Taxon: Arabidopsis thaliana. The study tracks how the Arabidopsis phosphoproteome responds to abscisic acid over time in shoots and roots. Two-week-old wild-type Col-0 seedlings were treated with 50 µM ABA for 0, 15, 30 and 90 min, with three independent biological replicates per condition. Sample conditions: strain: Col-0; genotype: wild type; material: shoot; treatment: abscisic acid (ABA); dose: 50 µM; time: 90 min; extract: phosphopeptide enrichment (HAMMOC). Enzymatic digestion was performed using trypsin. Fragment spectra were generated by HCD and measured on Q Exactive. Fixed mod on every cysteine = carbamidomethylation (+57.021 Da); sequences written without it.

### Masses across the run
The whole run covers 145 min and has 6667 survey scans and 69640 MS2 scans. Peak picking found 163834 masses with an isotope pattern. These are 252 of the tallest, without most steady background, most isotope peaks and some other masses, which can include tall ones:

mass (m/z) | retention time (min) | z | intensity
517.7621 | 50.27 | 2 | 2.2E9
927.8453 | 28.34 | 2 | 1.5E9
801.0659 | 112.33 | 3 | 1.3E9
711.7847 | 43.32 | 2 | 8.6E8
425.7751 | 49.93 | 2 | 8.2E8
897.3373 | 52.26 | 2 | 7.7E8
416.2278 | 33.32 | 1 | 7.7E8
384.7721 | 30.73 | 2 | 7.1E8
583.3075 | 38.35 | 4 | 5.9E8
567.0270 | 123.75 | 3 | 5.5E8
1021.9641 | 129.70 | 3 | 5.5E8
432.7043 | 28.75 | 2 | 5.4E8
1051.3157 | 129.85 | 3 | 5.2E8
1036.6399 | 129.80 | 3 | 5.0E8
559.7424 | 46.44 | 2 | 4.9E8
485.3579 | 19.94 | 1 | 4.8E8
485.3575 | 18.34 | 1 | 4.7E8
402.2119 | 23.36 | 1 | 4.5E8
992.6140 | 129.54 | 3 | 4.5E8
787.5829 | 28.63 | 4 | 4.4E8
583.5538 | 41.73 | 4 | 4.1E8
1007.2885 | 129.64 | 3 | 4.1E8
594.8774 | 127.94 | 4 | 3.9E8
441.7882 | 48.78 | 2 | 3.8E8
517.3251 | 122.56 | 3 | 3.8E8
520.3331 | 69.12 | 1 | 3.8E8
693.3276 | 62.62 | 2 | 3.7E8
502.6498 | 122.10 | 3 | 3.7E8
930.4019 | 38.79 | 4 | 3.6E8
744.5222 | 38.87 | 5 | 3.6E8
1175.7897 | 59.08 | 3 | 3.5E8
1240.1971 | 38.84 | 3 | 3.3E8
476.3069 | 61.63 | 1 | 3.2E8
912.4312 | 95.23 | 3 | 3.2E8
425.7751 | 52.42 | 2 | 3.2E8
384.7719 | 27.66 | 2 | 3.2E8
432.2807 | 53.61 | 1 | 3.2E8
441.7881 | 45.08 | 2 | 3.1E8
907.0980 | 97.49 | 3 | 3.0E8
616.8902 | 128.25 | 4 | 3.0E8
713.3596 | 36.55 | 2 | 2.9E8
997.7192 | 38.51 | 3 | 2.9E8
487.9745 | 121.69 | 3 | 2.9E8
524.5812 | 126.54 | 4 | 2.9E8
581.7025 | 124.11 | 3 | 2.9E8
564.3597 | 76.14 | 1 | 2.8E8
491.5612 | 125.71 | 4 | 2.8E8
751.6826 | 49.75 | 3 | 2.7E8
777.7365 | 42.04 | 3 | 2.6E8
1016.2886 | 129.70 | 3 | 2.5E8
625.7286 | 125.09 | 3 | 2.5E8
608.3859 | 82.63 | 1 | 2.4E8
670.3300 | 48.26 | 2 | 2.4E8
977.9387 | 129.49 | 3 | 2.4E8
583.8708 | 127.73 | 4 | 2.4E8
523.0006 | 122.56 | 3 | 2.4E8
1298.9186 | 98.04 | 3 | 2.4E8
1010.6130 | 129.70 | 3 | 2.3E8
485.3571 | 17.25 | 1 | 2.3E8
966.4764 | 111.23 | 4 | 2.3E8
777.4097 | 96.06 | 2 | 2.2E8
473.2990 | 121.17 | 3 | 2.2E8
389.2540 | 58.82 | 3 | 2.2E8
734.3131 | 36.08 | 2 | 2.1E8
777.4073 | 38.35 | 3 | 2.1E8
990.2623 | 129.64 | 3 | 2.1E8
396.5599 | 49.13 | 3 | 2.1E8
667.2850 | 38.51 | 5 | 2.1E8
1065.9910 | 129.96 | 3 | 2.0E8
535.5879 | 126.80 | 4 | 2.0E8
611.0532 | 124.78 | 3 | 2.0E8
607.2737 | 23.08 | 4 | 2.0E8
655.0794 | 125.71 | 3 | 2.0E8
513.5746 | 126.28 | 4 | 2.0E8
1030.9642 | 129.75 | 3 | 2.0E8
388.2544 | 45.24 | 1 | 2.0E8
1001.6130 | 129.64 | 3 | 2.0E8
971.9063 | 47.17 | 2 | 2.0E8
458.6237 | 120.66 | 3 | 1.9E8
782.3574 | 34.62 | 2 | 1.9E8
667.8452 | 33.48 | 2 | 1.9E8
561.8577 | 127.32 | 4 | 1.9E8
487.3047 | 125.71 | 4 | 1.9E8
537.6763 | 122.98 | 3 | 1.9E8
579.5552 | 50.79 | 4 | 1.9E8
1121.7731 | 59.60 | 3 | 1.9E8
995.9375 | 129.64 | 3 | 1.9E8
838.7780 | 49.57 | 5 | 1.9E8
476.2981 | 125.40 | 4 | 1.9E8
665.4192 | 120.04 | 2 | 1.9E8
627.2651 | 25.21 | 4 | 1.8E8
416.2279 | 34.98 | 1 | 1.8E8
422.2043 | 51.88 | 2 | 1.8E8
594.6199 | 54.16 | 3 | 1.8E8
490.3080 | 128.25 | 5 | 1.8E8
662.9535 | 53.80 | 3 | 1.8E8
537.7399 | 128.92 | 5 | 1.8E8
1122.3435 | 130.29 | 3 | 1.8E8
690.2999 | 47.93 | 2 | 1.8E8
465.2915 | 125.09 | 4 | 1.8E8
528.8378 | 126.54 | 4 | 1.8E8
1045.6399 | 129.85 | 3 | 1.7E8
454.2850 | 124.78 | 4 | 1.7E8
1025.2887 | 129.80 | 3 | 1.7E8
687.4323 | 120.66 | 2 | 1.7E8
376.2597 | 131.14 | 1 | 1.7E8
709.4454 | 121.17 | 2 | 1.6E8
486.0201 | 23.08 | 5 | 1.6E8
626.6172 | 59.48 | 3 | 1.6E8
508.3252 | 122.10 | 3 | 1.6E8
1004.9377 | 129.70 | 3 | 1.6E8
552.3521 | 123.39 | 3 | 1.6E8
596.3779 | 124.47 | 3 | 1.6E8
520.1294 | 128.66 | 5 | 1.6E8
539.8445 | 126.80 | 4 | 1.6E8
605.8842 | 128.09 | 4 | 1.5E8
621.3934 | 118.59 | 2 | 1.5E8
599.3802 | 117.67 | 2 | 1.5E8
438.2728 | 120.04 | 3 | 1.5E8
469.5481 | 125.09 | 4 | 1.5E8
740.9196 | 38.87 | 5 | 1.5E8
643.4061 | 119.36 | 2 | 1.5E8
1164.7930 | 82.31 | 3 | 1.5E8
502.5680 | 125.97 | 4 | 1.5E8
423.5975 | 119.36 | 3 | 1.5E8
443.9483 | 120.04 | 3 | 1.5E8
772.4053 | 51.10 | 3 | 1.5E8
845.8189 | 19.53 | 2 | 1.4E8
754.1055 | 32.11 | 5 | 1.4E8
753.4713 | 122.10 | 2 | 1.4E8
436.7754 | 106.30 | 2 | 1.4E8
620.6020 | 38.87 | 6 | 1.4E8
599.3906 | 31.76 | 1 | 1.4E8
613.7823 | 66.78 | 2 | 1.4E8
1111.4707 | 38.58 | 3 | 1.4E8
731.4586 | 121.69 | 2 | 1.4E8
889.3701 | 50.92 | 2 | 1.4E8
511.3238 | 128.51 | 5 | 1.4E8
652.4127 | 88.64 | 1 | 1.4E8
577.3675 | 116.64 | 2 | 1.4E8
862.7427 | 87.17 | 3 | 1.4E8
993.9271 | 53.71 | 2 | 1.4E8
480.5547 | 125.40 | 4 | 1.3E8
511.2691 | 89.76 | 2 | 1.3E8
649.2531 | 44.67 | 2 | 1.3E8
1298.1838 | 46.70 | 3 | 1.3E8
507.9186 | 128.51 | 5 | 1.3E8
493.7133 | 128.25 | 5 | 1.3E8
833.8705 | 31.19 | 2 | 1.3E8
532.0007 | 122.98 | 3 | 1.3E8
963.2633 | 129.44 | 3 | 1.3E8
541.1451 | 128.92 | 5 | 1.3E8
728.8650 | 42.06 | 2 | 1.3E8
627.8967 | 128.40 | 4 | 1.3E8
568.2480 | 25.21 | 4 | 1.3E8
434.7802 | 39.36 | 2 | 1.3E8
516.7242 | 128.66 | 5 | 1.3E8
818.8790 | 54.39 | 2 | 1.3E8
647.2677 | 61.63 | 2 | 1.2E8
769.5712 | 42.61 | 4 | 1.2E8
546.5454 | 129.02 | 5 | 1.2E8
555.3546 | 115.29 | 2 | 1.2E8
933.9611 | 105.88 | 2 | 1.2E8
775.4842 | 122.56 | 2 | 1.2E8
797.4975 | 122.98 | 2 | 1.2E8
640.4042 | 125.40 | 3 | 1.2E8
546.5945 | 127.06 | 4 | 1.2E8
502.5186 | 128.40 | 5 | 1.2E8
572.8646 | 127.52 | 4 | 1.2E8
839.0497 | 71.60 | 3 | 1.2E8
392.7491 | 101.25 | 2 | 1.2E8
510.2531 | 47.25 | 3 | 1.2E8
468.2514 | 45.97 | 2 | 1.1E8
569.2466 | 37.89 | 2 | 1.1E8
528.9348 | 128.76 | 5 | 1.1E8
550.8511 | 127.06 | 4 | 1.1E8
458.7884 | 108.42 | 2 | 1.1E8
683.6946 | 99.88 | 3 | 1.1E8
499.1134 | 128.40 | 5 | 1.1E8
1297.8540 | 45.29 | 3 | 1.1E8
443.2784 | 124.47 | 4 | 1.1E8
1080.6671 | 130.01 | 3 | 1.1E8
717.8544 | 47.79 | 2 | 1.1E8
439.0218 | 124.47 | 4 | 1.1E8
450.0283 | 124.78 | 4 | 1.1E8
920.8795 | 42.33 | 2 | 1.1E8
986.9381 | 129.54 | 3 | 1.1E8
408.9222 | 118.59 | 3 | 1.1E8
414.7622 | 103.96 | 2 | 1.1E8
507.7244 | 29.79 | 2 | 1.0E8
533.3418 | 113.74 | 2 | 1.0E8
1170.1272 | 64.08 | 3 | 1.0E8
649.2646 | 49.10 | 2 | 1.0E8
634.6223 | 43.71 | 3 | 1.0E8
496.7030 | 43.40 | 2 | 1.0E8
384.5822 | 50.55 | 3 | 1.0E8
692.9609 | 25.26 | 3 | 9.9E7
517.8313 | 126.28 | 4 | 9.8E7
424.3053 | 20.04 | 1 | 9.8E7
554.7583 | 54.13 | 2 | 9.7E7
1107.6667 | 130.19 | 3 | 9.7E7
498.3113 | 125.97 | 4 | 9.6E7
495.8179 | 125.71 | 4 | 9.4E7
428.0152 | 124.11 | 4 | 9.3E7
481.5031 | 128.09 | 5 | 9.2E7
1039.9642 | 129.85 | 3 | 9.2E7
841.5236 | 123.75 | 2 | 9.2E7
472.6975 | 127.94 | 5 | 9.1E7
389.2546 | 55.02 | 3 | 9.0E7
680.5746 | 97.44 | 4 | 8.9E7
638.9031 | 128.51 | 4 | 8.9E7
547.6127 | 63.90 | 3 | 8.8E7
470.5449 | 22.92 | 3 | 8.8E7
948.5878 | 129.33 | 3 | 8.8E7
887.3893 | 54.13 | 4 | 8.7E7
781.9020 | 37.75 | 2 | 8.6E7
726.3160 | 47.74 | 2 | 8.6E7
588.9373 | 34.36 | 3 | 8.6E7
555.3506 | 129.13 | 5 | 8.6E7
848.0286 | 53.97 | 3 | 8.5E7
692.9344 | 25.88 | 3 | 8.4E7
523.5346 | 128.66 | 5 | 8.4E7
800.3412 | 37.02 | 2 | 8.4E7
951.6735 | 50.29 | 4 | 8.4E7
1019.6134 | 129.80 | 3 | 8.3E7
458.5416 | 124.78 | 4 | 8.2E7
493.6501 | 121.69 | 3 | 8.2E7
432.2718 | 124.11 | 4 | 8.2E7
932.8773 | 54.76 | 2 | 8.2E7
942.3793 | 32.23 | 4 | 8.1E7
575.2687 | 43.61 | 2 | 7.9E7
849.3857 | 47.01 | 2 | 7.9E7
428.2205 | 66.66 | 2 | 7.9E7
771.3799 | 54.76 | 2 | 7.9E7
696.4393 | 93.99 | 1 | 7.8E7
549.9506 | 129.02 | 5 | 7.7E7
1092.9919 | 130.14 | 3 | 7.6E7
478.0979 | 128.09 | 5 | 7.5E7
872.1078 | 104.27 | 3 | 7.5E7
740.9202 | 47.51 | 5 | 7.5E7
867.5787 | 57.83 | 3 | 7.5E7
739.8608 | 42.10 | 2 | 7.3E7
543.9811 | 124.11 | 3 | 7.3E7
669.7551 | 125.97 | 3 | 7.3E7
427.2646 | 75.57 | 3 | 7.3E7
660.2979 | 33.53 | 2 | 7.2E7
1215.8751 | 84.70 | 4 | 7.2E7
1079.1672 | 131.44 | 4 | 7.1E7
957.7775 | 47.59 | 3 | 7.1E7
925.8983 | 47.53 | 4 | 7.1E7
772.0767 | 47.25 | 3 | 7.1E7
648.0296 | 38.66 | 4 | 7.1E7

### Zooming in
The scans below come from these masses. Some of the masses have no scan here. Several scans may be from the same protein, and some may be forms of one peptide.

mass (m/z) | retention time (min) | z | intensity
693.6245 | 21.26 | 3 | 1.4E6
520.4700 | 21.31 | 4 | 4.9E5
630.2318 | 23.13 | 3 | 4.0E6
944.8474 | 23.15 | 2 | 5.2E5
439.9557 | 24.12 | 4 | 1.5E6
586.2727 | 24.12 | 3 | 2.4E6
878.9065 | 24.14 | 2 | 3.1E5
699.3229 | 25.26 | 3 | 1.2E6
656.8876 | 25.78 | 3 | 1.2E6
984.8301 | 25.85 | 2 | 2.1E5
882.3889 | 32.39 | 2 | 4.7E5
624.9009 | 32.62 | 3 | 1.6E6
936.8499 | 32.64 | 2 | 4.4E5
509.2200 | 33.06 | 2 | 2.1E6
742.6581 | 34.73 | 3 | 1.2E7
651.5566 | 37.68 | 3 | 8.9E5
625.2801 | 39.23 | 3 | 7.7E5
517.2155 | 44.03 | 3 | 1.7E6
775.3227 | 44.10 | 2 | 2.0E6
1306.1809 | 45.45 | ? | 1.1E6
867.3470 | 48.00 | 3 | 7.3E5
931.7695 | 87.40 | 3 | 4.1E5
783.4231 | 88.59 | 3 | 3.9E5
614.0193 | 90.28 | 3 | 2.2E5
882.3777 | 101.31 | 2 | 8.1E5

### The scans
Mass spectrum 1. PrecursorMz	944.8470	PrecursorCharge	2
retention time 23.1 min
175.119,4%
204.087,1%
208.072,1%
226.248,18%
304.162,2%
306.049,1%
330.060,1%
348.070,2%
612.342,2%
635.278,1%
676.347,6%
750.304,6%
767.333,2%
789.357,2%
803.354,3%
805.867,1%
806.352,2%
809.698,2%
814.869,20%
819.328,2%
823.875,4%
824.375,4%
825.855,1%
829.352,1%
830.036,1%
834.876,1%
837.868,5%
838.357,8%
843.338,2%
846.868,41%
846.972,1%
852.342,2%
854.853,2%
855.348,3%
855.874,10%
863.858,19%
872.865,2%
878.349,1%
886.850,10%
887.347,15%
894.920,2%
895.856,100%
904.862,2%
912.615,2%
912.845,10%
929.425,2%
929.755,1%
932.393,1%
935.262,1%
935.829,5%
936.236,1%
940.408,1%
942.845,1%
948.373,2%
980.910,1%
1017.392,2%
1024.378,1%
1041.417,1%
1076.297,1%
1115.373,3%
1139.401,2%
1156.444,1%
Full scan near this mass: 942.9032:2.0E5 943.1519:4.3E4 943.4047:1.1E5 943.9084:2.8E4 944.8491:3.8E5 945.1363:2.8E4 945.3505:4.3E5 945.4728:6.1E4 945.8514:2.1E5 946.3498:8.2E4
Identified fragments:
m/z 895.86: p-H3PO4++
m/z 912.85: p-CH4SO++
m/z 750.30: b6+
m/z 676.35: y5+
m/z 935.83: p-H2O++
m/z 175.12: y1+
m/z 1115.37: b9-H3PO4+
m/z 819.33: b7-H3PO4+
m/z 948.37: b8-H3PO4+
m/z 1139.40: y8+
m/z 304.16: y2+
m/z 843.34: y6+
m/z 612.34: y5-CH4SO+
m/z 1041.42: y8-H3PO4+
m/z 1156.44: y9-H3PO4+
m/z 635.28: b5+
First choice: DFSREDS[Phospho]ES[Phospho]PM[Oxidation]KER
How sure: secure
Also possible: none

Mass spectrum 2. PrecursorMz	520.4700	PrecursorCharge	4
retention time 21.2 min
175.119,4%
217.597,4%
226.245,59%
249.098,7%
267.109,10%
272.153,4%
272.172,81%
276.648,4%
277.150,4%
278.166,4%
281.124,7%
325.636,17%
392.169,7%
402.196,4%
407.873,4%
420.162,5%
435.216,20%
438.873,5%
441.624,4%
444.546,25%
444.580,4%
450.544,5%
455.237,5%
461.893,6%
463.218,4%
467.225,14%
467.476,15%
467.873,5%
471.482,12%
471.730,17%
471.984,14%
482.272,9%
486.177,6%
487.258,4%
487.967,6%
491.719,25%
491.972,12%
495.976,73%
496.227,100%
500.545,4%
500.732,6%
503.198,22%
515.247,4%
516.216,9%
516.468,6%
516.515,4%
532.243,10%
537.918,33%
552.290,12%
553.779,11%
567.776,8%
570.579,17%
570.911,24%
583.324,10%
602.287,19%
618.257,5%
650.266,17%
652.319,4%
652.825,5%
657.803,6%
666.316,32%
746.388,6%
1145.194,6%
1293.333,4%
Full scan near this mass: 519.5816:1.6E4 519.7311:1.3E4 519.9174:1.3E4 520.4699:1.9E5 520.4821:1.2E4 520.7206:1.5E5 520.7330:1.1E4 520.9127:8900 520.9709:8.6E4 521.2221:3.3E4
Identified fragments:
m/z 496.23: p-H3PO4++++ iso1
m/z 272.17: y2+
m/z 495.98: p-H3PO4++++
m/z 666.32: b11-H3PO4++
m/z 602.29: b10-H3PO4++
m/z 650.27: y5+
m/z 325.64: y5++
m/z 552.29: y5-H3PO4+
m/z 583.32: b5+
m/z 482.27: b4+
m/z 516.22: p-NH3++++
m/z 567.78: b9++
m/z 746.39: b6+
m/z 516.47: p-NH3++++ iso1
m/z 455.24: y4-H3PO4+
m/z 618.26: y10-H3PO4++
m/z 175.12: y1+
m/z 276.65: y5-H3PO4++
First choice: IRPDTYHNHS[Phospho]QPNS[Phospho]PR
How sure: secure
Also possible: none

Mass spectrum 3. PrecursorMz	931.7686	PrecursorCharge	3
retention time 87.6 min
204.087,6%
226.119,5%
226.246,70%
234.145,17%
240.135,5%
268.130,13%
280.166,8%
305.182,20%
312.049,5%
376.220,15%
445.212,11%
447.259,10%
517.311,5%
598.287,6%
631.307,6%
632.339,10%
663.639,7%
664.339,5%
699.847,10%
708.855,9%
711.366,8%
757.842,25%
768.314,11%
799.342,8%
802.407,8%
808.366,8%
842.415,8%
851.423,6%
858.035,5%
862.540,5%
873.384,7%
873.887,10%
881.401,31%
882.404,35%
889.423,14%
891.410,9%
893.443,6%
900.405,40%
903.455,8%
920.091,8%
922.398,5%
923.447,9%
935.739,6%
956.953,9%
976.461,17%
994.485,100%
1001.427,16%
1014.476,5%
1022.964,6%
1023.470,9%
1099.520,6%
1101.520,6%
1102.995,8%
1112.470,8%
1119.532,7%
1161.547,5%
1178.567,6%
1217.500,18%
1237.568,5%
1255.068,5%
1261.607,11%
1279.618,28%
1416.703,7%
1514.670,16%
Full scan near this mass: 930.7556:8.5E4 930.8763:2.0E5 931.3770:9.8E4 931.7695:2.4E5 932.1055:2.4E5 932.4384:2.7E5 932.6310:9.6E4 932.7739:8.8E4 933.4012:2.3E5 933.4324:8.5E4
Identified fragments:
m/z 994.49: b11+
m/z 900.41: y19++
m/z 882.40: b10+ iso1
m/z 881.40: b10+
m/z 1279.62: b14+
m/z 757.84: y16++
m/z 305.18: y3+
m/z 1217.50: y13+
m/z 234.15: y2+
m/z 976.46: b11-H2O+
m/z 1001.43: y11+
m/z 1514.67: y16+
m/z 376.22: y4+
m/z 1261.61: b14-H2O+
m/z 768.31: b9+
m/z 447.26: y5+
m/z 632.34: y8+
m/z 708.86: y16-H3PO4++
m/z 891.41: y19-H2O++
m/z 956.95: y20++
m/z 799.34: y9+
m/z 903.46: y11-H3PO4+
m/z 1112.47: y12-H2O+
m/z 802.41: y10-H3PO4+
m/z 808.37: y17++
m/z 1119.53: y13-H3PO4+
m/z 1416.70: y16-H3PO4+
m/z 1178.57: b13+
m/z 851.42: y19-H3PO4++
First choice: APDPGGSGEILPSTPSLSETTS[Phospho]GGAAAASK
How sure: probable
Also possible: APDPGGSGEILPSTPSLSETT[Phospho]SGGAAAASK (outside chance)
The peaks do not settle the modification site.

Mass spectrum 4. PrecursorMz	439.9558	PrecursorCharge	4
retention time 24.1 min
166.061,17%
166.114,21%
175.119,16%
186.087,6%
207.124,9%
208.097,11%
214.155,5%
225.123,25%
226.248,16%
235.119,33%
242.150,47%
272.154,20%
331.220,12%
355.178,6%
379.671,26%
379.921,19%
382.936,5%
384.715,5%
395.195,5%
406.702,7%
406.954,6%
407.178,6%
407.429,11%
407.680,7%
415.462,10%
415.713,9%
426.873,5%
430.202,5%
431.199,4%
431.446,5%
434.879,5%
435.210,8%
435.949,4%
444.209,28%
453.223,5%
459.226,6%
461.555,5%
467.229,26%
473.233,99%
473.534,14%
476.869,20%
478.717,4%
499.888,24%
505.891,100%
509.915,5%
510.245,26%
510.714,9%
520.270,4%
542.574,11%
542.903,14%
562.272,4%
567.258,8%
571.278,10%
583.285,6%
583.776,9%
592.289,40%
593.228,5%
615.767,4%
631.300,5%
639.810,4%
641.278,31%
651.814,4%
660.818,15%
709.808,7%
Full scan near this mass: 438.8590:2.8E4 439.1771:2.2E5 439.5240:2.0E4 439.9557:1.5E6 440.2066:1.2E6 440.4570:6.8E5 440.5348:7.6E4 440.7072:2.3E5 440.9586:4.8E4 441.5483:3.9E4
Identified fragments:
m/z 505.89: y12+++
m/z 242.15: b2+
m/z 592.29: y10-H3PO4++
m/z 641.28: y10++
m/z 379.67: y12++++
m/z 225.12: b2-NH3+
m/z 166.11: y2++
m/z 272.15: y4++
m/z 379.92: y12++++ iso1
m/z 175.12: y1+
m/z 660.82: y11-H3PO4++
m/z 331.22: y2+
m/z 415.46: p-H3PO4++++
m/z 415.71: p-H3PO4++++ iso1
m/z 709.81: y11++
m/z 384.72: y6-H3PO4++
m/z 214.16: a2+
First choice: LQPHGGWDRS[Phospho]PDRR
How sure: secure
Also possible: none

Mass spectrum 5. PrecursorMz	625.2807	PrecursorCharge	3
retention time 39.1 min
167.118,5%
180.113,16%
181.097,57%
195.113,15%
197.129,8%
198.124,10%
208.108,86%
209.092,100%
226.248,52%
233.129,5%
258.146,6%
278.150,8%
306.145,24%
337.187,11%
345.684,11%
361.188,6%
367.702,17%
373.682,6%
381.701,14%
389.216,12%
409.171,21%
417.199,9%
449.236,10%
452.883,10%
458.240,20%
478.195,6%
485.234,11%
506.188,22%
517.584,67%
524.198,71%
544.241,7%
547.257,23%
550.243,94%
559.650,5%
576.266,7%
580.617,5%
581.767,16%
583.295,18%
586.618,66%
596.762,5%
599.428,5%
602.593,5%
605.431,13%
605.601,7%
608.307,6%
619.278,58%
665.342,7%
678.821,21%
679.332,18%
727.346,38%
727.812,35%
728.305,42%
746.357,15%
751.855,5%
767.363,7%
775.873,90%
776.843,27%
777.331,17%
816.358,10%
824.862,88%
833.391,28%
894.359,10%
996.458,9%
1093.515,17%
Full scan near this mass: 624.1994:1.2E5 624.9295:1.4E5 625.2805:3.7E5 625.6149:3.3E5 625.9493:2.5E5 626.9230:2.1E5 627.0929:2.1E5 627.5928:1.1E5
Identified fragments:
m/z 209.09: b2-NH3+
m/z 550.24: y14+++
m/z 775.87: y14-H3PO4++
m/z 824.86: y14++
m/z 208.11: b2-H2O+
m/z 619.28: p-H2O+++
m/z 727.35: y13-H3PO4++
m/z 727.81: y12++
m/z 833.39: y7+
m/z 306.15: b3-NH3+
m/z 547.26: y9++
m/z 678.82: y12-H3PO4++
m/z 583.30: y5+
m/z 1093.52: y9+
m/z 581.77: y10-H3PO4++
m/z 746.36: y6+
m/z 195.11: y3++
m/z 389.22: y3+
m/z 198.12: a2+
m/z 816.36: y7-NH3+
m/z 417.20: y7++
m/z 996.46: y8+
m/z 258.15: y2-NH3+
m/z 373.68: y6++
First choice: QPPPPPS[Phospho]PYSYGHNQK
How sure: secure
Also possible: none

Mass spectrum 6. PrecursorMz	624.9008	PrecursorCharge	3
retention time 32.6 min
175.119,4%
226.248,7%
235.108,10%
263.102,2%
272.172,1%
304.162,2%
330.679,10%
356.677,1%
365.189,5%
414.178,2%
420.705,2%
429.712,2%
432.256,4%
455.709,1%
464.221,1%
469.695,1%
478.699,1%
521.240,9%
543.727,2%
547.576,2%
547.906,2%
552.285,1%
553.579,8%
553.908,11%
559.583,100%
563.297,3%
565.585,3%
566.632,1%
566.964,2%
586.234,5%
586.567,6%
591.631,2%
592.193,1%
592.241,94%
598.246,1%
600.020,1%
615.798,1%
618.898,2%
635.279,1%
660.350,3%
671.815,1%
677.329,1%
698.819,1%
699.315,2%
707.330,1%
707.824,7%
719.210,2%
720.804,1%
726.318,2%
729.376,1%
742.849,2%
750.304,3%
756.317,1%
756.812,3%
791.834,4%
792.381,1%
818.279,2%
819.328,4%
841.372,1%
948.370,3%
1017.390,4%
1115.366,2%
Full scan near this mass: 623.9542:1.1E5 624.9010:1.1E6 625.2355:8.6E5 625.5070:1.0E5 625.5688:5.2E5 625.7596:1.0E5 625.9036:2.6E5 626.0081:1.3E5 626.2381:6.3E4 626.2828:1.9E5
Compared with scan 1, this peptide measures about 16.00 Da lighter. Recurring here: that scan's b5+, b6+, y1+ and y2+. Shifted by that mass: scan 1's y5+ to 660.35.
Identified fragments:
m/z 592.24: p-H3PO4+++
m/z 330.68: y5++
m/z 235.11: a2+
m/z 365.19: y6-H3PO4++
m/z 819.33: b7-H3PO4+
m/z 432.26: y3+
m/z 175.12: y1+
m/z 563.30: y4+
m/z 948.37: b8-H3PO4+
m/z 750.30: b6+
m/z 756.81: y12-H3PO4++
m/z 660.35: y5+
m/z 414.18: y6++
m/z 618.90: p-H2O+++
m/z 1115.37: b9-H3PO4+
m/z 304.16: y2+
m/z 429.71: y7-H3PO4++
m/z 263.10: b2+
m/z 729.38: y6-H3PO4+
m/z 469.70: y7-H2O++
m/z 478.70: y7++
m/z 635.28: b5+
First choice: DFSREDS[Phospho]ES[Phospho]PMKER
How sure: secure
Also possible: none

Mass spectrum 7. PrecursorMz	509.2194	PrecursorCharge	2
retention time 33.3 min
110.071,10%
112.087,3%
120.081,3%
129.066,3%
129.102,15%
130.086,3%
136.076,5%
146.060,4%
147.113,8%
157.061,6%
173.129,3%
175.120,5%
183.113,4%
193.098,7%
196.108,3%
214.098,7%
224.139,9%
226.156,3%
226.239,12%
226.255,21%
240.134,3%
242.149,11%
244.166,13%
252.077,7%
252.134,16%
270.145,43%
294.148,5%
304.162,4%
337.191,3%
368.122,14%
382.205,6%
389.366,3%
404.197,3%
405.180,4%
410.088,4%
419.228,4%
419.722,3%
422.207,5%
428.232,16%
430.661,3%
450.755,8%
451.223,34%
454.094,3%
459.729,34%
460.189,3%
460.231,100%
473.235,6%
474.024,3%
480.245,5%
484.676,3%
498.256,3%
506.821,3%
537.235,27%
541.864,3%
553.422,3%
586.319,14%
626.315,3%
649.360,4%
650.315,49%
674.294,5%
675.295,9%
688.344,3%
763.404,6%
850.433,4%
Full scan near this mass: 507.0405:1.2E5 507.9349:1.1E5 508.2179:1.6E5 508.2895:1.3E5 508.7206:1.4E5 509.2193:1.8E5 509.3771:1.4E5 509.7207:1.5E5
Identified fragments:
m/z 460.23: p-H3PO4++
m/z 650.32: y5+
m/z 270.15: b3-H3PO4+
m/z 537.24: y4+
m/z 129.10: y1-H2O+
m/z 368.12: b3+
m/z 586.32: y5-CH4SO+
m/z 147.11: y1+
m/z 157.06: b2-H3PO4+
m/z 763.40: y6+
m/z 382.21: y6++
m/z 473.24: y4-CH4SO+
m/z 422.21: y3+
m/z 294.15: y2+
m/z 850.43: y7+
m/z 405.18: y3-NH3+
m/z 404.20: y3-H2O+
m/z 498.26: b5-H3PO4+
m/z 130.09: y1-NH3+
m/z 626.32: b6-H3PO4+
First choice: S[Phospho]SLLDQM[Oxidation]K
How sure: probable
Also possible: SS[Phospho]LLDQM[Oxidation]K (outside chance)
The peaks do not settle the modification site.

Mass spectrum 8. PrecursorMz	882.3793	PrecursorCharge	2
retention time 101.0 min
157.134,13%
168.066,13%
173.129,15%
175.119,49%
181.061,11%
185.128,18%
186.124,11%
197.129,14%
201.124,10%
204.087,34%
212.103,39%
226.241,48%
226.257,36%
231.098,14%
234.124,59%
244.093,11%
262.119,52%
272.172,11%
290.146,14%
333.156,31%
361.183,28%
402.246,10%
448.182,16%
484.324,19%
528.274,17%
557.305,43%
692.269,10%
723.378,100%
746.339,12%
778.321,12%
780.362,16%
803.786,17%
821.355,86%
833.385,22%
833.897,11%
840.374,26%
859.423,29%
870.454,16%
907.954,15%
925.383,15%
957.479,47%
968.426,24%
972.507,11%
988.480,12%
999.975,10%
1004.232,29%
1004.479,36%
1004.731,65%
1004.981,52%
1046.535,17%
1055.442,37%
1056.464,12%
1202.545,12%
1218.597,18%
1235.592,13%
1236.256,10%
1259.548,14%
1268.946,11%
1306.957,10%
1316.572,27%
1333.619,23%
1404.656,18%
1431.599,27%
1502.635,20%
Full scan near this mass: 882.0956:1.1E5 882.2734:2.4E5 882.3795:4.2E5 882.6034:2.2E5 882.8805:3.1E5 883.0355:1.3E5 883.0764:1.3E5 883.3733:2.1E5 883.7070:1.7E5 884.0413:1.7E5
Identified fragments:
m/z 723.38: y7-H3PO4+
m/z 821.36: y7+
m/z 234.12: a2+
m/z 262.12: b2+
m/z 175.12: y1+
m/z 957.48: y9-H3PO4+
m/z 557.31: y5+
m/z 333.16: b3+
m/z 361.18: y3+
m/z 1316.57: y12+
m/z 1431.60: y13+
m/z 968.43: y8+
m/z 1333.62: y13-H3PO4+
m/z 833.39: p-H3PO4++
m/z 1502.64: y14+
m/z 1218.60: y12-H3PO4+
m/z 1404.66: y14-H3PO4+
m/z 870.45: y8-H3PO4+
m/z 448.18: b4+
m/z 925.38: b9-H2O+
m/z 290.15: y2+
m/z 197.13: int(PV)
m/z 1259.55: y11+
m/z 778.32: b8-H2O+
m/z 244.09: int(ADG)
m/z 692.27: b7-NH3+
First choice: NFADGGFSFPS[Phospho]PVADR
How sure: secure
Also possible: none

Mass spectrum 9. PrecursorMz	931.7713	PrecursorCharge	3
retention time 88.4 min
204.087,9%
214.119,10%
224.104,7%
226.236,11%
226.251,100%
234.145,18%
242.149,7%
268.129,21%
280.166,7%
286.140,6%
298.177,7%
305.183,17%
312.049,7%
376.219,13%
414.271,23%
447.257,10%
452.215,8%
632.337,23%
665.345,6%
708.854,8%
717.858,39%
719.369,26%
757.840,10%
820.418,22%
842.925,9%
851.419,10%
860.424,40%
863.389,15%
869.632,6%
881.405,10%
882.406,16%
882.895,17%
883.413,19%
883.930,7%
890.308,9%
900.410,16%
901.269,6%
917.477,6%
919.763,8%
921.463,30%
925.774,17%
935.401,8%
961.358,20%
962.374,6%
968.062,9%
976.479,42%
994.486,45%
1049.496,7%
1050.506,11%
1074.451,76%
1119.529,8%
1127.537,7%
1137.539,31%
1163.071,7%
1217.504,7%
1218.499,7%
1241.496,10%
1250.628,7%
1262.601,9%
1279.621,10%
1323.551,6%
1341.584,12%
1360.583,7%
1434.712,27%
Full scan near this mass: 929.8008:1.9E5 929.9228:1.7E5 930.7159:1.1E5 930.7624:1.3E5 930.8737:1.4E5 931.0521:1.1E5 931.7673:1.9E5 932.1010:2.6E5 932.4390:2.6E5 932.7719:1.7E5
Identified fragments:
m/z 1074.45: b11+
m/z 976.48: b11-H3PO4+
m/z 860.42: y19++
m/z 717.86: y16++
m/z 1137.54: y13+
m/z 921.46: y11+
m/z 1434.71: y16+
m/z 719.37: y9+
m/z 632.34: y8+
m/z 820.42: y10+
m/z 268.13: int(PST-H2O)
m/z 961.36: b10+
m/z 234.15: y2+
m/z 305.18: y3+
m/z 863.39: b10-H3PO4+
m/z 376.22: y4+
m/z 1341.58: b14-H2O+
m/z 1050.51: y12+
m/z 851.42: y19-H2O++
m/z 214.12: int(AAA)
m/z 447.26: y5+
m/z 1119.53: y13-H2O+
m/z 708.85: y16-H2O++
m/z 280.17: int(LPS-H2O)
m/z 1250.63: y14+
m/z 298.18: int(LPS)
m/z 286.14: int(PST)
First choice: APDPGGS[Phospho]GEILPSTPSLSETTSGGAAAASK
How sure: uncertain
Also possible: APDPGGSGEILPST[Phospho]PSLSETTSGGAAAASK (outside chance); APDPGGSGEILPSTPS[Phospho]LSETTSGGAAAASK (outside chance); APDPGGSGEILPS[Phospho]TPSLSETTSGGAAAASK (outside chance)
The peaks do not settle the modification site.

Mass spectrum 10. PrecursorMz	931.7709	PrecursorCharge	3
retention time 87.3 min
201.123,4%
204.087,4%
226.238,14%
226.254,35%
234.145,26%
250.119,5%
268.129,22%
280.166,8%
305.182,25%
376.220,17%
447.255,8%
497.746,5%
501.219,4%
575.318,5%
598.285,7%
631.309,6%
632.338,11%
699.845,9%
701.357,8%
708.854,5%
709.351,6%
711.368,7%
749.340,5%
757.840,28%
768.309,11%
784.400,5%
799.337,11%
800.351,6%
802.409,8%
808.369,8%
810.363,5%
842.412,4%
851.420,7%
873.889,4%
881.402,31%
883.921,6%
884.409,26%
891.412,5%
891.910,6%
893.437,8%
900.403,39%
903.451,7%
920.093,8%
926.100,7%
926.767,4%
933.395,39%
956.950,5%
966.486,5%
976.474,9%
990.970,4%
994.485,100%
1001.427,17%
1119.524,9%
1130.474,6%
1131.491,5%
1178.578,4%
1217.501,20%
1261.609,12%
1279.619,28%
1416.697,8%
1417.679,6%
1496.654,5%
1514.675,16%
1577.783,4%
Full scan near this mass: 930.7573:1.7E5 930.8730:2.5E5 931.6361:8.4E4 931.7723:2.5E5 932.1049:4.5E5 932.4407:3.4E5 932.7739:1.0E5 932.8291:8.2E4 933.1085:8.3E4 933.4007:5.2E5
Same precursor as scan 3 and at about the same time. Shared peaks include scan 3's y9+, y11+, y13+, y16+, y16++, y17++, y19++ and y20++.
Identified fragments:
m/z 994.49: b11+
m/z 900.40: y19++
m/z 881.40: b10+
m/z 757.84: y16++
m/z 1279.62: b14+
m/z 234.15: y2+
m/z 305.18: y3+
m/z 1217.50: y13+
m/z 376.22: y4+
m/z 1001.43: y11+
m/z 1514.68: y16+
m/z 1261.61: b14-H2O+
m/z 632.34: y8+
m/z 799.34: y9+
m/z 1119.52: y13-H3PO4+
m/z 976.47: b11-H2O+
m/z 447.26: y5+
m/z 802.41: y10-H3PO4+
m/z 1416.70: y16-H3PO4+
m/z 808.37: y17++
m/z 701.36: y9-H3PO4+
m/z 851.42: y19-H3PO4++
m/z 903.45: y11-H3PO4+
m/z 926.10: p-NH3+++
m/z 1130.47: y12+
m/z 709.35: y16-H3PO4++ iso1
m/z 708.85: y16-H3PO4++
m/z 575.32: y7+
m/z 966.49: a11+
m/z 1496.65: y16-H2O+
m/z 956.95: y20++
m/z 1178.58: b13+
m/z 201.12: int(SL)
m/z 501.22: y11++
First choice: APDPGGSGEILPSTPSLSETTS[Phospho]GGAAAASK
How sure: secure
Also possible: none

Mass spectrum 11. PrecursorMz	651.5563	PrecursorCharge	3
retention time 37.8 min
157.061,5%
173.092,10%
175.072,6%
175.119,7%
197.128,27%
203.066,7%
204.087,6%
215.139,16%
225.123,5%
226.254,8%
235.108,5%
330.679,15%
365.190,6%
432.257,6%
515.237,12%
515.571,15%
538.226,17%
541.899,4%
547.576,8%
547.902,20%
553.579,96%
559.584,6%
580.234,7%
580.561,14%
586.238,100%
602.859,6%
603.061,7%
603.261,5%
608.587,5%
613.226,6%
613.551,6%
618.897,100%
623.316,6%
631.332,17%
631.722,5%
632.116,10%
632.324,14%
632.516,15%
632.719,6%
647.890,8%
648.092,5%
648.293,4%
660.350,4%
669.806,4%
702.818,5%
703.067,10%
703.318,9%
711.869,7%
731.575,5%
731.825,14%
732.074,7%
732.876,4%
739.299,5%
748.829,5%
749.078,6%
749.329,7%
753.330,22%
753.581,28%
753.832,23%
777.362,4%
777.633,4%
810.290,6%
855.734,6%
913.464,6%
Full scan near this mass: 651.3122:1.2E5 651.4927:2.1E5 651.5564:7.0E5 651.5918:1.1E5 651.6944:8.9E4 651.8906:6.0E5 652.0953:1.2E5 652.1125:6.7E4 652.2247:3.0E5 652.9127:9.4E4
Identified fragments:
m/z 618.90: p-H3PO4+++
m/z 330.68: y5++
m/z 175.12: y1+
m/z 432.26: y3+
m/z 365.19: y6-H3PO4++
m/z 235.11: a2+
m/z 660.35: y5+
First choice: DFS[Phospho]REDS[Phospho]ES[Phospho]PMKER
How sure: uncertain
Also possible: none

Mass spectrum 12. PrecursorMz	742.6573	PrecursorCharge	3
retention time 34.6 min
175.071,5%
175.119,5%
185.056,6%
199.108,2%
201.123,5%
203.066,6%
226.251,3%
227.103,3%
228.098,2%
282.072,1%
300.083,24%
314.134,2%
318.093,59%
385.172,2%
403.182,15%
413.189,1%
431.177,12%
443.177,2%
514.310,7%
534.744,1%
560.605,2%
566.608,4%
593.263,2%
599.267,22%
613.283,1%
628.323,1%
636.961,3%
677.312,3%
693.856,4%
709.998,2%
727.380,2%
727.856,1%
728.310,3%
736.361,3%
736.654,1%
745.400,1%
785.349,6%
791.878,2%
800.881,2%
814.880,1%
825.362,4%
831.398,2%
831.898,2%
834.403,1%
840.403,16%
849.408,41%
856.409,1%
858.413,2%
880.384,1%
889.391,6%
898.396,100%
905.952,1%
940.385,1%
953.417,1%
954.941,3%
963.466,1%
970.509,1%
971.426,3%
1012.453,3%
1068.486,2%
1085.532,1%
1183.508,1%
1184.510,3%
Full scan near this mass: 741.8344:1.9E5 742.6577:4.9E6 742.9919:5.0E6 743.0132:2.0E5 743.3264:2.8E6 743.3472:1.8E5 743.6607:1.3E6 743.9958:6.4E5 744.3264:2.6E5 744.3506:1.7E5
Identified fragments:
m/z 898.40: y16++
m/z 318.09: b3+
m/z 849.41: y16-H3PO4++
m/z 300.08: b3-H2O+
m/z 403.18: a4+
m/z 431.18: b4+
m/z 514.31: y4+
m/z 185.06: b2-H2O+
m/z 785.35: y14++
m/z 889.39: y16-H2O++
m/z 203.07: b2+
m/z 175.07: a2+
m/z 175.12: y1+
m/z 825.36: y7+
m/z 1012.45: y18++
m/z 736.36: y14-H3PO4++
m/z 954.94: y17++
m/z 227.10: int(PE)
m/z 636.96: y17+++
m/z 677.31: y12++
m/z 800.88: y15-H3PO4++
m/z 1068.49: y9+
m/z 199.11: int(PE-CO)
m/z 727.38: y7-H3PO4+
m/z 314.13: int(PES)
m/z 443.18: int(PESE)
m/z 710.00: p-H3PO4+++
m/z 940.39: y8+
m/z 963.47: y18-H3PO4++
m/z 1085.53: y10-H3PO4+
m/z 970.51: y9-H3PO4+
m/z 736.65: p-H2O+++
m/z 613.28: int(PESEGI)
m/z 1183.51: y10+
m/z 534.74: y9++
m/z 628.32: y12-H3PO4++
m/z 905.95: y17-H3PO4++
First choice: DSDIPESEGIDKDGSS[Phospho]PNKR
How sure: probable
Also possible: DSDIPESEGIDKDGS[Phospho]SPNKR (outside chance)
The peaks do not settle the modification site.

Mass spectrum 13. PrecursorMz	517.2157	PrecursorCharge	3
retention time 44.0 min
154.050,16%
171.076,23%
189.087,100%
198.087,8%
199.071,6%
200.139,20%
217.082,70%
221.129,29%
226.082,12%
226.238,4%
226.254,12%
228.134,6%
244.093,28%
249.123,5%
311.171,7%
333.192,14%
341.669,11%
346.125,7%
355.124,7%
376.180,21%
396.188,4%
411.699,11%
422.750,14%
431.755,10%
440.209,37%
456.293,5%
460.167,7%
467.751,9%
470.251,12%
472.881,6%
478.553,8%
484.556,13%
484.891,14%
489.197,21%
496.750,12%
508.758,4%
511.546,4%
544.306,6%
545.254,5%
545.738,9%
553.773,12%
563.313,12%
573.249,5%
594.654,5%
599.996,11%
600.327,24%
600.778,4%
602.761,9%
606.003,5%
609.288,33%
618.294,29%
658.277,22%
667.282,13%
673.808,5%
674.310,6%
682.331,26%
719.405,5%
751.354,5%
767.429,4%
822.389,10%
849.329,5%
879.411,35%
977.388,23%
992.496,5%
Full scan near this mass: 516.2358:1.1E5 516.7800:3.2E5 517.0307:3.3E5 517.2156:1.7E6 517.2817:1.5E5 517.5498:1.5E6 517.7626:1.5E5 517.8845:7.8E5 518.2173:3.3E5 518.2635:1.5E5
Identified fragments:
m/z 189.09: a2+
m/z 217.08: b2+
m/z 440.21: y8-H3PO4++
m/z 879.41: y8-H3PO4+
m/z 618.29: y11-H3PO4++
m/z 244.09: int(EN)
m/z 682.33: y5+
m/z 977.39: y8+
m/z 658.28: y11-H2O++
m/z 376.18: y6-H3PO4++
m/z 489.20: y8++
m/z 200.14: int(NI-CO)
m/z 333.19: y2+
m/z 484.89: p-H3PO4+++ iso1
m/z 667.28: y11++
m/z 484.56: p-H3PO4+++
m/z 496.75: y9-H3PO4++
m/z 470.25: y3+
m/z 226.08: int(EN-H2O)
m/z 553.77: y10-H3PO4++
m/z 341.67: y5++
m/z 411.70: y7-H3PO4++
m/z 822.39: y7-H3PO4+
m/z 545.74: y9++
m/z 602.76: y10++
m/z 460.17: b4+
m/z 346.13: b3+
m/z 228.13: int(NI)
m/z 199.07: b2-H2O+
m/z 992.50: y9-H3PO4+
m/z 545.25: a5+
m/z 751.35: y6-H3PO4+
m/z 573.25: b5+
m/z 849.33: y6+
First choice: SEENIGAS[Phospho]PDHWK
How sure: secure
Also possible: none

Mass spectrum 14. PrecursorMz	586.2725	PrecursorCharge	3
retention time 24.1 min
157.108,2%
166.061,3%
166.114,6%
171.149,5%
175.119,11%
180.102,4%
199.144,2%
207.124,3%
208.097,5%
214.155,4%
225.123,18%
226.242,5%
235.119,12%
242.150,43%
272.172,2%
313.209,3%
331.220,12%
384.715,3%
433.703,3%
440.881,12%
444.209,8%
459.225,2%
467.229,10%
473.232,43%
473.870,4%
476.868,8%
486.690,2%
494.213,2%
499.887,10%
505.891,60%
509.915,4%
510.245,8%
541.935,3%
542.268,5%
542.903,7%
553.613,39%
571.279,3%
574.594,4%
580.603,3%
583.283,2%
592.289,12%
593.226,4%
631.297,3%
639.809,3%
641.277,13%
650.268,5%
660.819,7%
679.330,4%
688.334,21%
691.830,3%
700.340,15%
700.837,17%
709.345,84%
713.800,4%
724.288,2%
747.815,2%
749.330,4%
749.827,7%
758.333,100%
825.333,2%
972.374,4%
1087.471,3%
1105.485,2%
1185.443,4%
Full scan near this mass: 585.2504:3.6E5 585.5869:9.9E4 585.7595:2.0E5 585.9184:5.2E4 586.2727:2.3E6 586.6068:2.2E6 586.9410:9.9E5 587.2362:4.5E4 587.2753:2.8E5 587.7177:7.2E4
The same neutral mass as scan 4, at another charge and at about the same time. The peaks in common include that scan's b2+, y1+, y2+, y2++, y10++ and y12+++.
Identified fragments:
m/z 758.33: y12++
m/z 709.35: y12-H3PO4++
m/z 505.89: y12+++
m/z 242.15: b2+
m/z 553.61: p-H3PO4+++
m/z 225.12: b2-NH3+
m/z 641.28: y10++
m/z 235.12: int(PH)
m/z 331.22: y2+
m/z 592.29: y10-H3PO4++
m/z 175.12: y1+
m/z 749.83: y12-NH3++
m/z 660.82: y11-H3PO4++
m/z 166.11: y2++
m/z 650.27: int(PHGGWD)
m/z 749.33: y12-H2O++
m/z 713.80: b12++
m/z 214.16: a2+
m/z 313.21: y2-H2O+
m/z 433.70: y6++
m/z 384.72: y6-H3PO4++
m/z 207.12: int(PH-CO)
m/z 157.11: y1-H2O+
First choice: LQPHGGWDRS[Phospho]PDRR
How sure: probable
Also possible: none

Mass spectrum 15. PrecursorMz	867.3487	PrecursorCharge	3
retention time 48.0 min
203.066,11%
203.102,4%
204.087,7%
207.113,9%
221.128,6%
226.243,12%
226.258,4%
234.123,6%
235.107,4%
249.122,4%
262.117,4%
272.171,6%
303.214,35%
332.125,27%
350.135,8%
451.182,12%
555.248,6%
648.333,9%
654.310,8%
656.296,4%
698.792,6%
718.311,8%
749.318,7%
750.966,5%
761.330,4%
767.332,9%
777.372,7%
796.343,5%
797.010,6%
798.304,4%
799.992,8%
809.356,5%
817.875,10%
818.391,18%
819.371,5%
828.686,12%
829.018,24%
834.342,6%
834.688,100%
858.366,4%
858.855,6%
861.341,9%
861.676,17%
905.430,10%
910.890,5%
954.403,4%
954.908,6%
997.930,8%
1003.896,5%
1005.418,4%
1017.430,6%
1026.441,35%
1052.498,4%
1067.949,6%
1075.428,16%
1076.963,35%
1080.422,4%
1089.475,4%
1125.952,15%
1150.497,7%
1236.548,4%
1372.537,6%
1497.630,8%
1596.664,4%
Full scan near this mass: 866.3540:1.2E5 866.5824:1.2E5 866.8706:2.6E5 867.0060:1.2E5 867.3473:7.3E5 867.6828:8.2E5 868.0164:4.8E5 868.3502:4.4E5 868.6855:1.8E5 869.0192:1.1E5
Identified fragments:
m/z 834.69: p-H3PO4+++
m/z 1026.44: y18-H3PO4++
m/z 1076.96: y19-H3PO4++
m/z 303.21: y2+
m/z 332.13: b3-H2O+
m/z 861.68: p-NH3+++
m/z 1075.43: y18++
m/z 1125.95: y19++
m/z 451.18: b4+
m/z 203.07: b2+
m/z 905.43: y7+
m/z 648.33: y5+
m/z 861.34: p-H2O+++
m/z 207.11: int(SF-CO)
m/z 1497.63: y12-H3PO4+
m/z 997.93: y17-H3PO4++
m/z 799.99: y20+++
m/z 350.14: b3+
m/z 1150.50: y20-H3PO4++
m/z 777.37: y6+
m/z 749.32: y12-H3PO4++
m/z 698.79: y11-H3PO4++
m/z 221.13: int(FT-CO)
m/z 910.89: y15-H3PO4++
m/z 750.97: y19+++
m/z 1236.55: y10-H3PO4+
m/z 798.30: y12++
m/z 249.12: int(FT)
m/z 1005.42: b10+
m/z 1089.48: y9-H3PO4+
m/z 235.11: int(SF)
First choice: DSFTGSSSHVTCFS[Phospho]DQETEDKR
How sure: secure
Also possible: none

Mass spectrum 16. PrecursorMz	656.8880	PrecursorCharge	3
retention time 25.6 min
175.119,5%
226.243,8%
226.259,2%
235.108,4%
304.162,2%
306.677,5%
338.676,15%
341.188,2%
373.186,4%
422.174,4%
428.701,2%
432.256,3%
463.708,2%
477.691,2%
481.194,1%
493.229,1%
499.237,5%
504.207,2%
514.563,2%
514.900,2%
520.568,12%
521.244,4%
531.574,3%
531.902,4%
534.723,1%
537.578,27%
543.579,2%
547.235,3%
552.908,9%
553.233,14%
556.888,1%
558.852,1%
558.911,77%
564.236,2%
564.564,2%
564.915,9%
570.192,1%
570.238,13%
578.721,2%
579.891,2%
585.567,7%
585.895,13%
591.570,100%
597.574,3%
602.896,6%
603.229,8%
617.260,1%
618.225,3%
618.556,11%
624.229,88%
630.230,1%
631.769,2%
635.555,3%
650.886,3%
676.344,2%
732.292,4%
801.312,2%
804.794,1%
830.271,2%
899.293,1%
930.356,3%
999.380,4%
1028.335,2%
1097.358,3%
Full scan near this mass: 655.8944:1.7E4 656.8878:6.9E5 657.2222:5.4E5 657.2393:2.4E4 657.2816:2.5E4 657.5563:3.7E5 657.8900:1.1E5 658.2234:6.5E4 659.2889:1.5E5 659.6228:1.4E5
Relative to scan 1, this peptide measures about 79.96 Da heavier. Shared peaks include that scan's y1+, y2+ and y5+. Moved by the same mass: scan 1's b6+ to 830.27.
Identified fragments:
m/z 624.23: p-H3PO4+++
m/z 338.68: y5++
m/z 175.12: y1+
m/z 306.68: y5-CH4SO++
m/z 235.11: a2+
m/z 422.17: y6++
m/z 732.29: b6-H3PO4+
m/z 373.19: y6-H3PO4++
m/z 650.89: p-H2O+++
m/z 432.26: y3+
m/z 635.56: p-CH4SO+++
m/z 578.72: y9-H3PO4++
m/z 304.16: y2+
m/z 676.34: y5+
m/z 1028.34: b8-H3PO4+
m/z 830.27: b6+
m/z 477.69: y7-H2O++
m/z 899.29: b7-H3PO4+
m/z 570.19: y8++
m/z 804.79: y12-H3PO4++
First choice: DFS[Phospho]REDS[Phospho]ES[Phospho]PM[Oxidation]KER
How sure: probable
Also possible: none

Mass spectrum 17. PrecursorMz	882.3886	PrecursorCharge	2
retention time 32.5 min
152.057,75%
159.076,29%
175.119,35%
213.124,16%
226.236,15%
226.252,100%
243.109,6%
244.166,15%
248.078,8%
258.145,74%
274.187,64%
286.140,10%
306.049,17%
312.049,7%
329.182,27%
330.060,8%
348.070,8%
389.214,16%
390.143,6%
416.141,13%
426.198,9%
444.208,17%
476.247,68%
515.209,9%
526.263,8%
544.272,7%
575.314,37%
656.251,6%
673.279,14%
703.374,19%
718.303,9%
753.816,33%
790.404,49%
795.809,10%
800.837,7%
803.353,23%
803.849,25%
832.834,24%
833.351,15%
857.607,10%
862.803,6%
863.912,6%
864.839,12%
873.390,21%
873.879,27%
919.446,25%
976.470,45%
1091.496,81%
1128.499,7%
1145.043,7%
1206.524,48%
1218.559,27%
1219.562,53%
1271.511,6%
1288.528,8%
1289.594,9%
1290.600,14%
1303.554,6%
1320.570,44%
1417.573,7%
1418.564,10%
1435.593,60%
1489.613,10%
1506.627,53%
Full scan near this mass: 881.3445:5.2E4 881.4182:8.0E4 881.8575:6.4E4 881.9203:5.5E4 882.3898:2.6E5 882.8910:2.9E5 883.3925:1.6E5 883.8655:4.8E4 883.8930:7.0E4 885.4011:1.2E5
Identified fragments:
m/z 1091.50: y10+
m/z 258.15: b3+
m/z 476.25: y4+
m/z 274.19: y2+
m/z 1435.59: y13+
m/z 1506.63: y14+
m/z 790.40: y7+
m/z 1206.52: y11+
m/z 976.47: y9+
m/z 1320.57: y12+
m/z 575.31: y5+
m/z 175.12: y1+
m/z 753.82: y14++
m/z 159.08: b2+
m/z 873.88: p-NH3++
m/z 329.18: b4+
m/z 803.85: y15++ iso1
m/z 919.45: y8+
m/z 803.35: y15++
m/z 873.39: p-H2O++
m/z 703.37: y6+
m/z 444.21: b5+
m/z 389.21: y3+
m/z 673.28: b7+
m/z 416.14: int(ADND)
m/z 286.14: int(VAD)
m/z 1489.61: y14-NH3+
m/z 1418.56: y13-NH3+
m/z 718.30: y13++
m/z 426.20: b5-H2O+
m/z 1288.53: b13+
m/z 1417.57: y13-H2O+
m/z 656.25: b7-NH3+
m/z 1271.51: b13-NH3+
First choice: SAVADNDN[Deamidated]GESQVSDVR
How sure: secure
Also possible: none

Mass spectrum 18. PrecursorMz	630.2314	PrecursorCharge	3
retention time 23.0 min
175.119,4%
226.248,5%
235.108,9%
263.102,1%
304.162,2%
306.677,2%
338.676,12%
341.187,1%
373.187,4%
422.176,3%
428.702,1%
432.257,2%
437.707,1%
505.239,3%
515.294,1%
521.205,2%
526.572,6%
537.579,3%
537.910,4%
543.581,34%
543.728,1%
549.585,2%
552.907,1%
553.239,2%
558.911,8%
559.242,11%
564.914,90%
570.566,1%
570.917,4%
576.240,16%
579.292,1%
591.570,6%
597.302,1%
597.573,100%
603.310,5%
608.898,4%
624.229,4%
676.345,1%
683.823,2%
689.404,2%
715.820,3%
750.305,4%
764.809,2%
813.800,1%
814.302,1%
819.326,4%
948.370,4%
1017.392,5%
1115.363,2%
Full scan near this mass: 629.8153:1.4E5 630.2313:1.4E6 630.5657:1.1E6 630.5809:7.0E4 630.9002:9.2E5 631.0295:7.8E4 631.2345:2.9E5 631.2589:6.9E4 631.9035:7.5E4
Same neutral mass as scan 1, at another charge and at about the same time. Recurring here: scan 1's b6+, y1+, y2+ and y5+.
Identified fragments:
m/z 597.57: p-H3PO4+++
m/z 338.68: y5++
m/z 235.11: a2+
m/z 175.12: y1+
m/z 608.90: p-CH4SO+++
m/z 750.31: b6+
m/z 373.19: y6-H3PO4++
m/z 624.23: p-H2O+++
m/z 948.37: b8-H3PO4+
m/z 819.33: b7-H3PO4+
m/z 422.18: y6++
m/z 306.68: y5-CH4SO++
m/z 1115.36: b9-H3PO4+
m/z 304.16: y2+
m/z 521.21: y8-H3PO4++
m/z 764.81: y12-H3PO4++
m/z 432.26: y3+
m/z 437.71: y7-H3PO4++
m/z 676.35: y5+
m/z 814.30: y12++ iso1
m/z 579.29: y4+
m/z 263.10: b2+
m/z 813.80: y12++
m/z 515.29: y4-CH4SO+
First choice: DFSREDS[Phospho]ES[Phospho]PM[Oxidation]KER
How sure: secure
Also possible: none

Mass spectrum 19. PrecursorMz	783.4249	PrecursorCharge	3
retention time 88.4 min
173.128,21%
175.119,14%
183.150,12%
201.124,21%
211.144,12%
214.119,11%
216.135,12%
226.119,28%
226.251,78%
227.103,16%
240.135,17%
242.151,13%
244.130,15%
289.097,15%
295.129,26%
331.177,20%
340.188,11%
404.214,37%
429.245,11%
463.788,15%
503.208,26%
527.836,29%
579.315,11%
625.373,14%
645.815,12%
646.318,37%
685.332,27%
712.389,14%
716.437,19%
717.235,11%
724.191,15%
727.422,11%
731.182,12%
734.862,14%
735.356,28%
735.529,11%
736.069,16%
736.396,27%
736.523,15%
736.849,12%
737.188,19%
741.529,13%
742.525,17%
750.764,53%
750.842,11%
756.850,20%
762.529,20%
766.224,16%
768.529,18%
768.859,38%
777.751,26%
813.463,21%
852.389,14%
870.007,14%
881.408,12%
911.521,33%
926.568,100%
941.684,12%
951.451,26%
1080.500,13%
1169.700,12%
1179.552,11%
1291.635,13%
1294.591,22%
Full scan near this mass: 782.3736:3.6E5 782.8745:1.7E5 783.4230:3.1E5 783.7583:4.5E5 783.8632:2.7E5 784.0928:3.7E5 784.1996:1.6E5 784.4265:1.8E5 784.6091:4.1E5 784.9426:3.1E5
Identified fragments:
m/z 926.57: y9+
m/z 750.76: p-H3PO4+++
m/z 911.52: y17-H3PO4++
m/z 527.84: y10++
m/z 951.45: b9+
m/z 777.75: p-NH3+++
m/z 1294.59: b12+
m/z 813.46: y15++
m/z 716.44: y7+
m/z 736.07: y20+++
m/z 463.79: y9++
m/z 852.39: b8+
m/z 712.39: y19+++
m/z 870.01: y16++
m/z 625.37: b7-H3PO4+
m/z 1080.50: b10+
m/z 1169.70: y11+
m/z 1179.55: b11+
m/z 429.25: b5+
m/z 214.12: b3+
First choice: AAASKT[Phospho]IEVEVDKPLGLTLGQK
How sure: probable
Also possible: none

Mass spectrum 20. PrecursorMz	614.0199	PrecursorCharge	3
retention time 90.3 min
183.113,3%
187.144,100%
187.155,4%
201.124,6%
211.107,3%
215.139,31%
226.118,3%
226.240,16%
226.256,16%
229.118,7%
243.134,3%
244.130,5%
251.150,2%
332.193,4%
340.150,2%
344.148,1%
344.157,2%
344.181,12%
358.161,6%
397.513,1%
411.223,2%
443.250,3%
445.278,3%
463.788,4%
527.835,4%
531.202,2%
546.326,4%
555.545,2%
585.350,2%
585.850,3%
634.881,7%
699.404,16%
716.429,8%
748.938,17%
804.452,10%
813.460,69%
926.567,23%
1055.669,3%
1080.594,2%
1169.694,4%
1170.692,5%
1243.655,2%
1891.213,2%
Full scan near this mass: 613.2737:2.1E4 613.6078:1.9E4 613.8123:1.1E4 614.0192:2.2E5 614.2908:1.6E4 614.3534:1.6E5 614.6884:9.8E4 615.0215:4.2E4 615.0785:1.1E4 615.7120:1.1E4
Against scan 19, this peptide measures about 508.21 Da lighter. Recurring here: that scan's y7+, y9+, y9++, y10++, y11+ and y15++. Moved by the same mass: scan 19's b8+ to 344.18 (b3+ here).
Identified fragments:
m/z 187.14: a2+
m/z 813.46: y15++
m/z 215.14: b2+
m/z 926.57: y9+
m/z 748.94: y14++
m/z 699.40: y13++
m/z 344.18: b3+
m/z 804.45: y15-H2O++
m/z 716.43: y7+
m/z 229.12: int(EV)
m/z 634.88: y12++
m/z 358.16: int(EVE)
m/z 201.12: int(EV-CO)
m/z 244.13: int(DK)
m/z 1170.69: y11+ iso1
m/z 527.84: y10++
m/z 463.79: y9++
m/z 332.19: y3+
m/z 546.33: y5+
m/z 1169.69: y11+
m/z 211.11: int(EV-H2O)
m/z 443.25: b4+
m/z 585.85: y11++ iso1
m/z 445.28: y4+
m/z 243.13: int(IE)
m/z 585.35: y11++
m/z 340.15: int(EVE-H2O)
m/z 344.15: int(EVD)
First choice: TIEVEVDKPLGLTLGQK
How sure: secure
Also possible: none

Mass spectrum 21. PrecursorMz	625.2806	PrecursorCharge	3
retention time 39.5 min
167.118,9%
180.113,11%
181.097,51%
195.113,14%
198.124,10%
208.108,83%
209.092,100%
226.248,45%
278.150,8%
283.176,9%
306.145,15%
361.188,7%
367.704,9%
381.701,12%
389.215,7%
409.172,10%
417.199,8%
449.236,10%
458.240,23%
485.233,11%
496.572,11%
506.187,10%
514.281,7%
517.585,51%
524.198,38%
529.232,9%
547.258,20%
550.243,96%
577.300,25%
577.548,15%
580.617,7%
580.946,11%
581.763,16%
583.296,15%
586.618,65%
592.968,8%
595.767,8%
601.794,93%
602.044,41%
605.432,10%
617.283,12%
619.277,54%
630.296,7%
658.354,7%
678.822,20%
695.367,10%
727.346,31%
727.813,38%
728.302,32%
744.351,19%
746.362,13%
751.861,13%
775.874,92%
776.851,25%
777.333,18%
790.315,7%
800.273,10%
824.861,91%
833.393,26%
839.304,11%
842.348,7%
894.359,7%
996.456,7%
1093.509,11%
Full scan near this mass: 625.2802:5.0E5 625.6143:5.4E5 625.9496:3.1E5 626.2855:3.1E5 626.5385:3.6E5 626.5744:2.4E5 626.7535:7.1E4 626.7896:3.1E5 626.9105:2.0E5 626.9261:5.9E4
Same precursor as scan 5 and at about the same time. The peaks in common include that scan's y7+, y7++, y8+, y9+, y9++, y12++, y14++ and y14+++.
Identified fragments:
m/z 209.09: b2-NH3+
m/z 550.24: y14+++
m/z 775.87: y14-H3PO4++
m/z 824.86: y14++
m/z 208.11: b2-H2O+
m/z 619.28: p-H2O+++
m/z 727.81: y12++
m/z 727.35: y13-H3PO4++
m/z 833.39: y7+
m/z 547.26: y9++
m/z 678.82: y12-H3PO4++
m/z 581.76: y10-H3PO4++
m/z 306.15: b3-NH3+
m/z 583.30: y5+
m/z 195.11: y3++
m/z 746.36: y6+
m/z 1093.51: y9+
m/z 198.12: a2+
m/z 417.20: y7++
m/z 630.30: y11-H3PO4++
m/z 996.46: y8+
m/z 389.22: y3+
First choice: QPPPPPS[Phospho]PYSYGHNQK
How sure: secure
Also possible: none

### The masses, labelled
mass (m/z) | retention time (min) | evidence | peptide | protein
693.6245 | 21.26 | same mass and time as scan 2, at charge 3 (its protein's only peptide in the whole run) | IRPDTYHNHS[Phospho]QPNS[Phospho]PR | ALKBH10B (rests on one peptide)
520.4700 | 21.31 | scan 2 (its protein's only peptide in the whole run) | IRPDTYHNHS[Phospho]QPNS[Phospho]PR | ALKBH10B (rests on one peptide)
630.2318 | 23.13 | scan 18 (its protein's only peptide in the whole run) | DFSREDS[Phospho]ES[Phospho]PM[Oxidation]KER | MQM1.5 (rests on one peptide)
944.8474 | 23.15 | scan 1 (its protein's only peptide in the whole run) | DFSREDS[Phospho]ES[Phospho]PM[Oxidation]KER | MQM1.5 (rests on one peptide)
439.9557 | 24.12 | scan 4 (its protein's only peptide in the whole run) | LQPHGGWDRS[Phospho]PDRR | RRM domain-containing protein (A0A654G2T6) (rests on one peptide)
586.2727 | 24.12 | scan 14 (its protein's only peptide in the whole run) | LQPHGGWDRS[Phospho]PDRR | RRM domain-containing protein (A0A654G2T6) (rests on one peptide)
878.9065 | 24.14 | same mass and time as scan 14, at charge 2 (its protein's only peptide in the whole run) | LQPHGGWDRS[Phospho]PDRR | RRM domain-containing protein (A0A654G2T6) (rests on one peptide)
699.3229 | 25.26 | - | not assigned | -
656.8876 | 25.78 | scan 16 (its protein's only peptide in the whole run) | DFS[Phospho]REDS[Phospho]ES[Phospho]PM[Oxidation]KER | MQM1.5 (rests on one peptide)
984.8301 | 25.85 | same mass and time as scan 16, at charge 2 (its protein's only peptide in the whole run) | DFS[Phospho]REDS[Phospho]ES[Phospho]PM[Oxidation]KER | MQM1.5 (rests on one peptide)
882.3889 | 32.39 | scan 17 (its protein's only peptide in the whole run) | SAVADNDN[Deamidated]GESQVSDVR | P4H2 (rests on one peptide)
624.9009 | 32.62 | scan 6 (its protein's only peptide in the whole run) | DFSREDS[Phospho]ES[Phospho]PMKER | MQM1.5 (rests on one peptide)
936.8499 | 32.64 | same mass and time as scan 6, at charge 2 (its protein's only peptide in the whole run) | DFSREDS[Phospho]ES[Phospho]PMKER | MQM1.5 (rests on one peptide)
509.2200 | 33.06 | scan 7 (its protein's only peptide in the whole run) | S[Phospho]SLLDQM[Oxidation]K (site uncertain) | FPP7 (rests on one peptide)
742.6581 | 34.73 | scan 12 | DSDIPESEGIDKDGSS[Phospho]PNKR (site uncertain) | SWI3B
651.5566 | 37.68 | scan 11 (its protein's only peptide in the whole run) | DFS[Phospho]REDS[Phospho]ES[Phospho]PMKER (only a guess) | MQM1.5, if the peptide is right (rests on one peptide)
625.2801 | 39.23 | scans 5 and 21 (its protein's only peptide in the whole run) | QPPPPPS[Phospho]PYSYGHNQK | ZHD3 (rests on one peptide)
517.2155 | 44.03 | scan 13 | SEENIGAS[Phospho]PDHWK | Ser-Thr protein kinase-like protein (Q9LSH3)
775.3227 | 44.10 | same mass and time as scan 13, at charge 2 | SEENIGAS[Phospho]PDHWK | Ser-Thr protein kinase-like protein (Q9LSH3)
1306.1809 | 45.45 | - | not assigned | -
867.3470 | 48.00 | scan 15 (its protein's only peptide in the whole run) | DSFTGSSSHVTCFS[Phospho]DQETEDKR | NAC92 (rests on one peptide)
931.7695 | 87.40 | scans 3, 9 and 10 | APDPGGSGEILPSTPSLSETTS[Phospho]GGAAAASK | SWI3B
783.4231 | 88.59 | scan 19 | AAASKT[Phospho]IEVEVDKPLGLTLGQK | Rubredoxin family protein (A0A5S9Y595)
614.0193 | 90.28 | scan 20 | TIEVEVDKPLGLTLGQK | Rubredoxin family protein (A0A5S9Y595)
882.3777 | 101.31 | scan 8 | NFADGGFSFPS[Phospho]PVADR | Ser-Thr protein kinase-like protein (Q9LSH3)

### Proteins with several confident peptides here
- Scans 3, 9, 10 and 12: 2 peptides of SWI/SNF complex subunit SWI3B (SWI3B, Q84JG2). These scans cover residues 5-34 and 293-312 of its 469 residues.
- Scans 8 and 13: 2 peptides of Ser-Thr protein kinase-like protein (Q9LSH3). These scans cover residues 361-373 and 782-797 of its 1266 residues.
- Scans 19 and 20: 2 peptides of Rubredoxin family protein (AN1_LOCUS22495, A0A5S9Y595). These scans cover residues 80-101 of its 271 residues.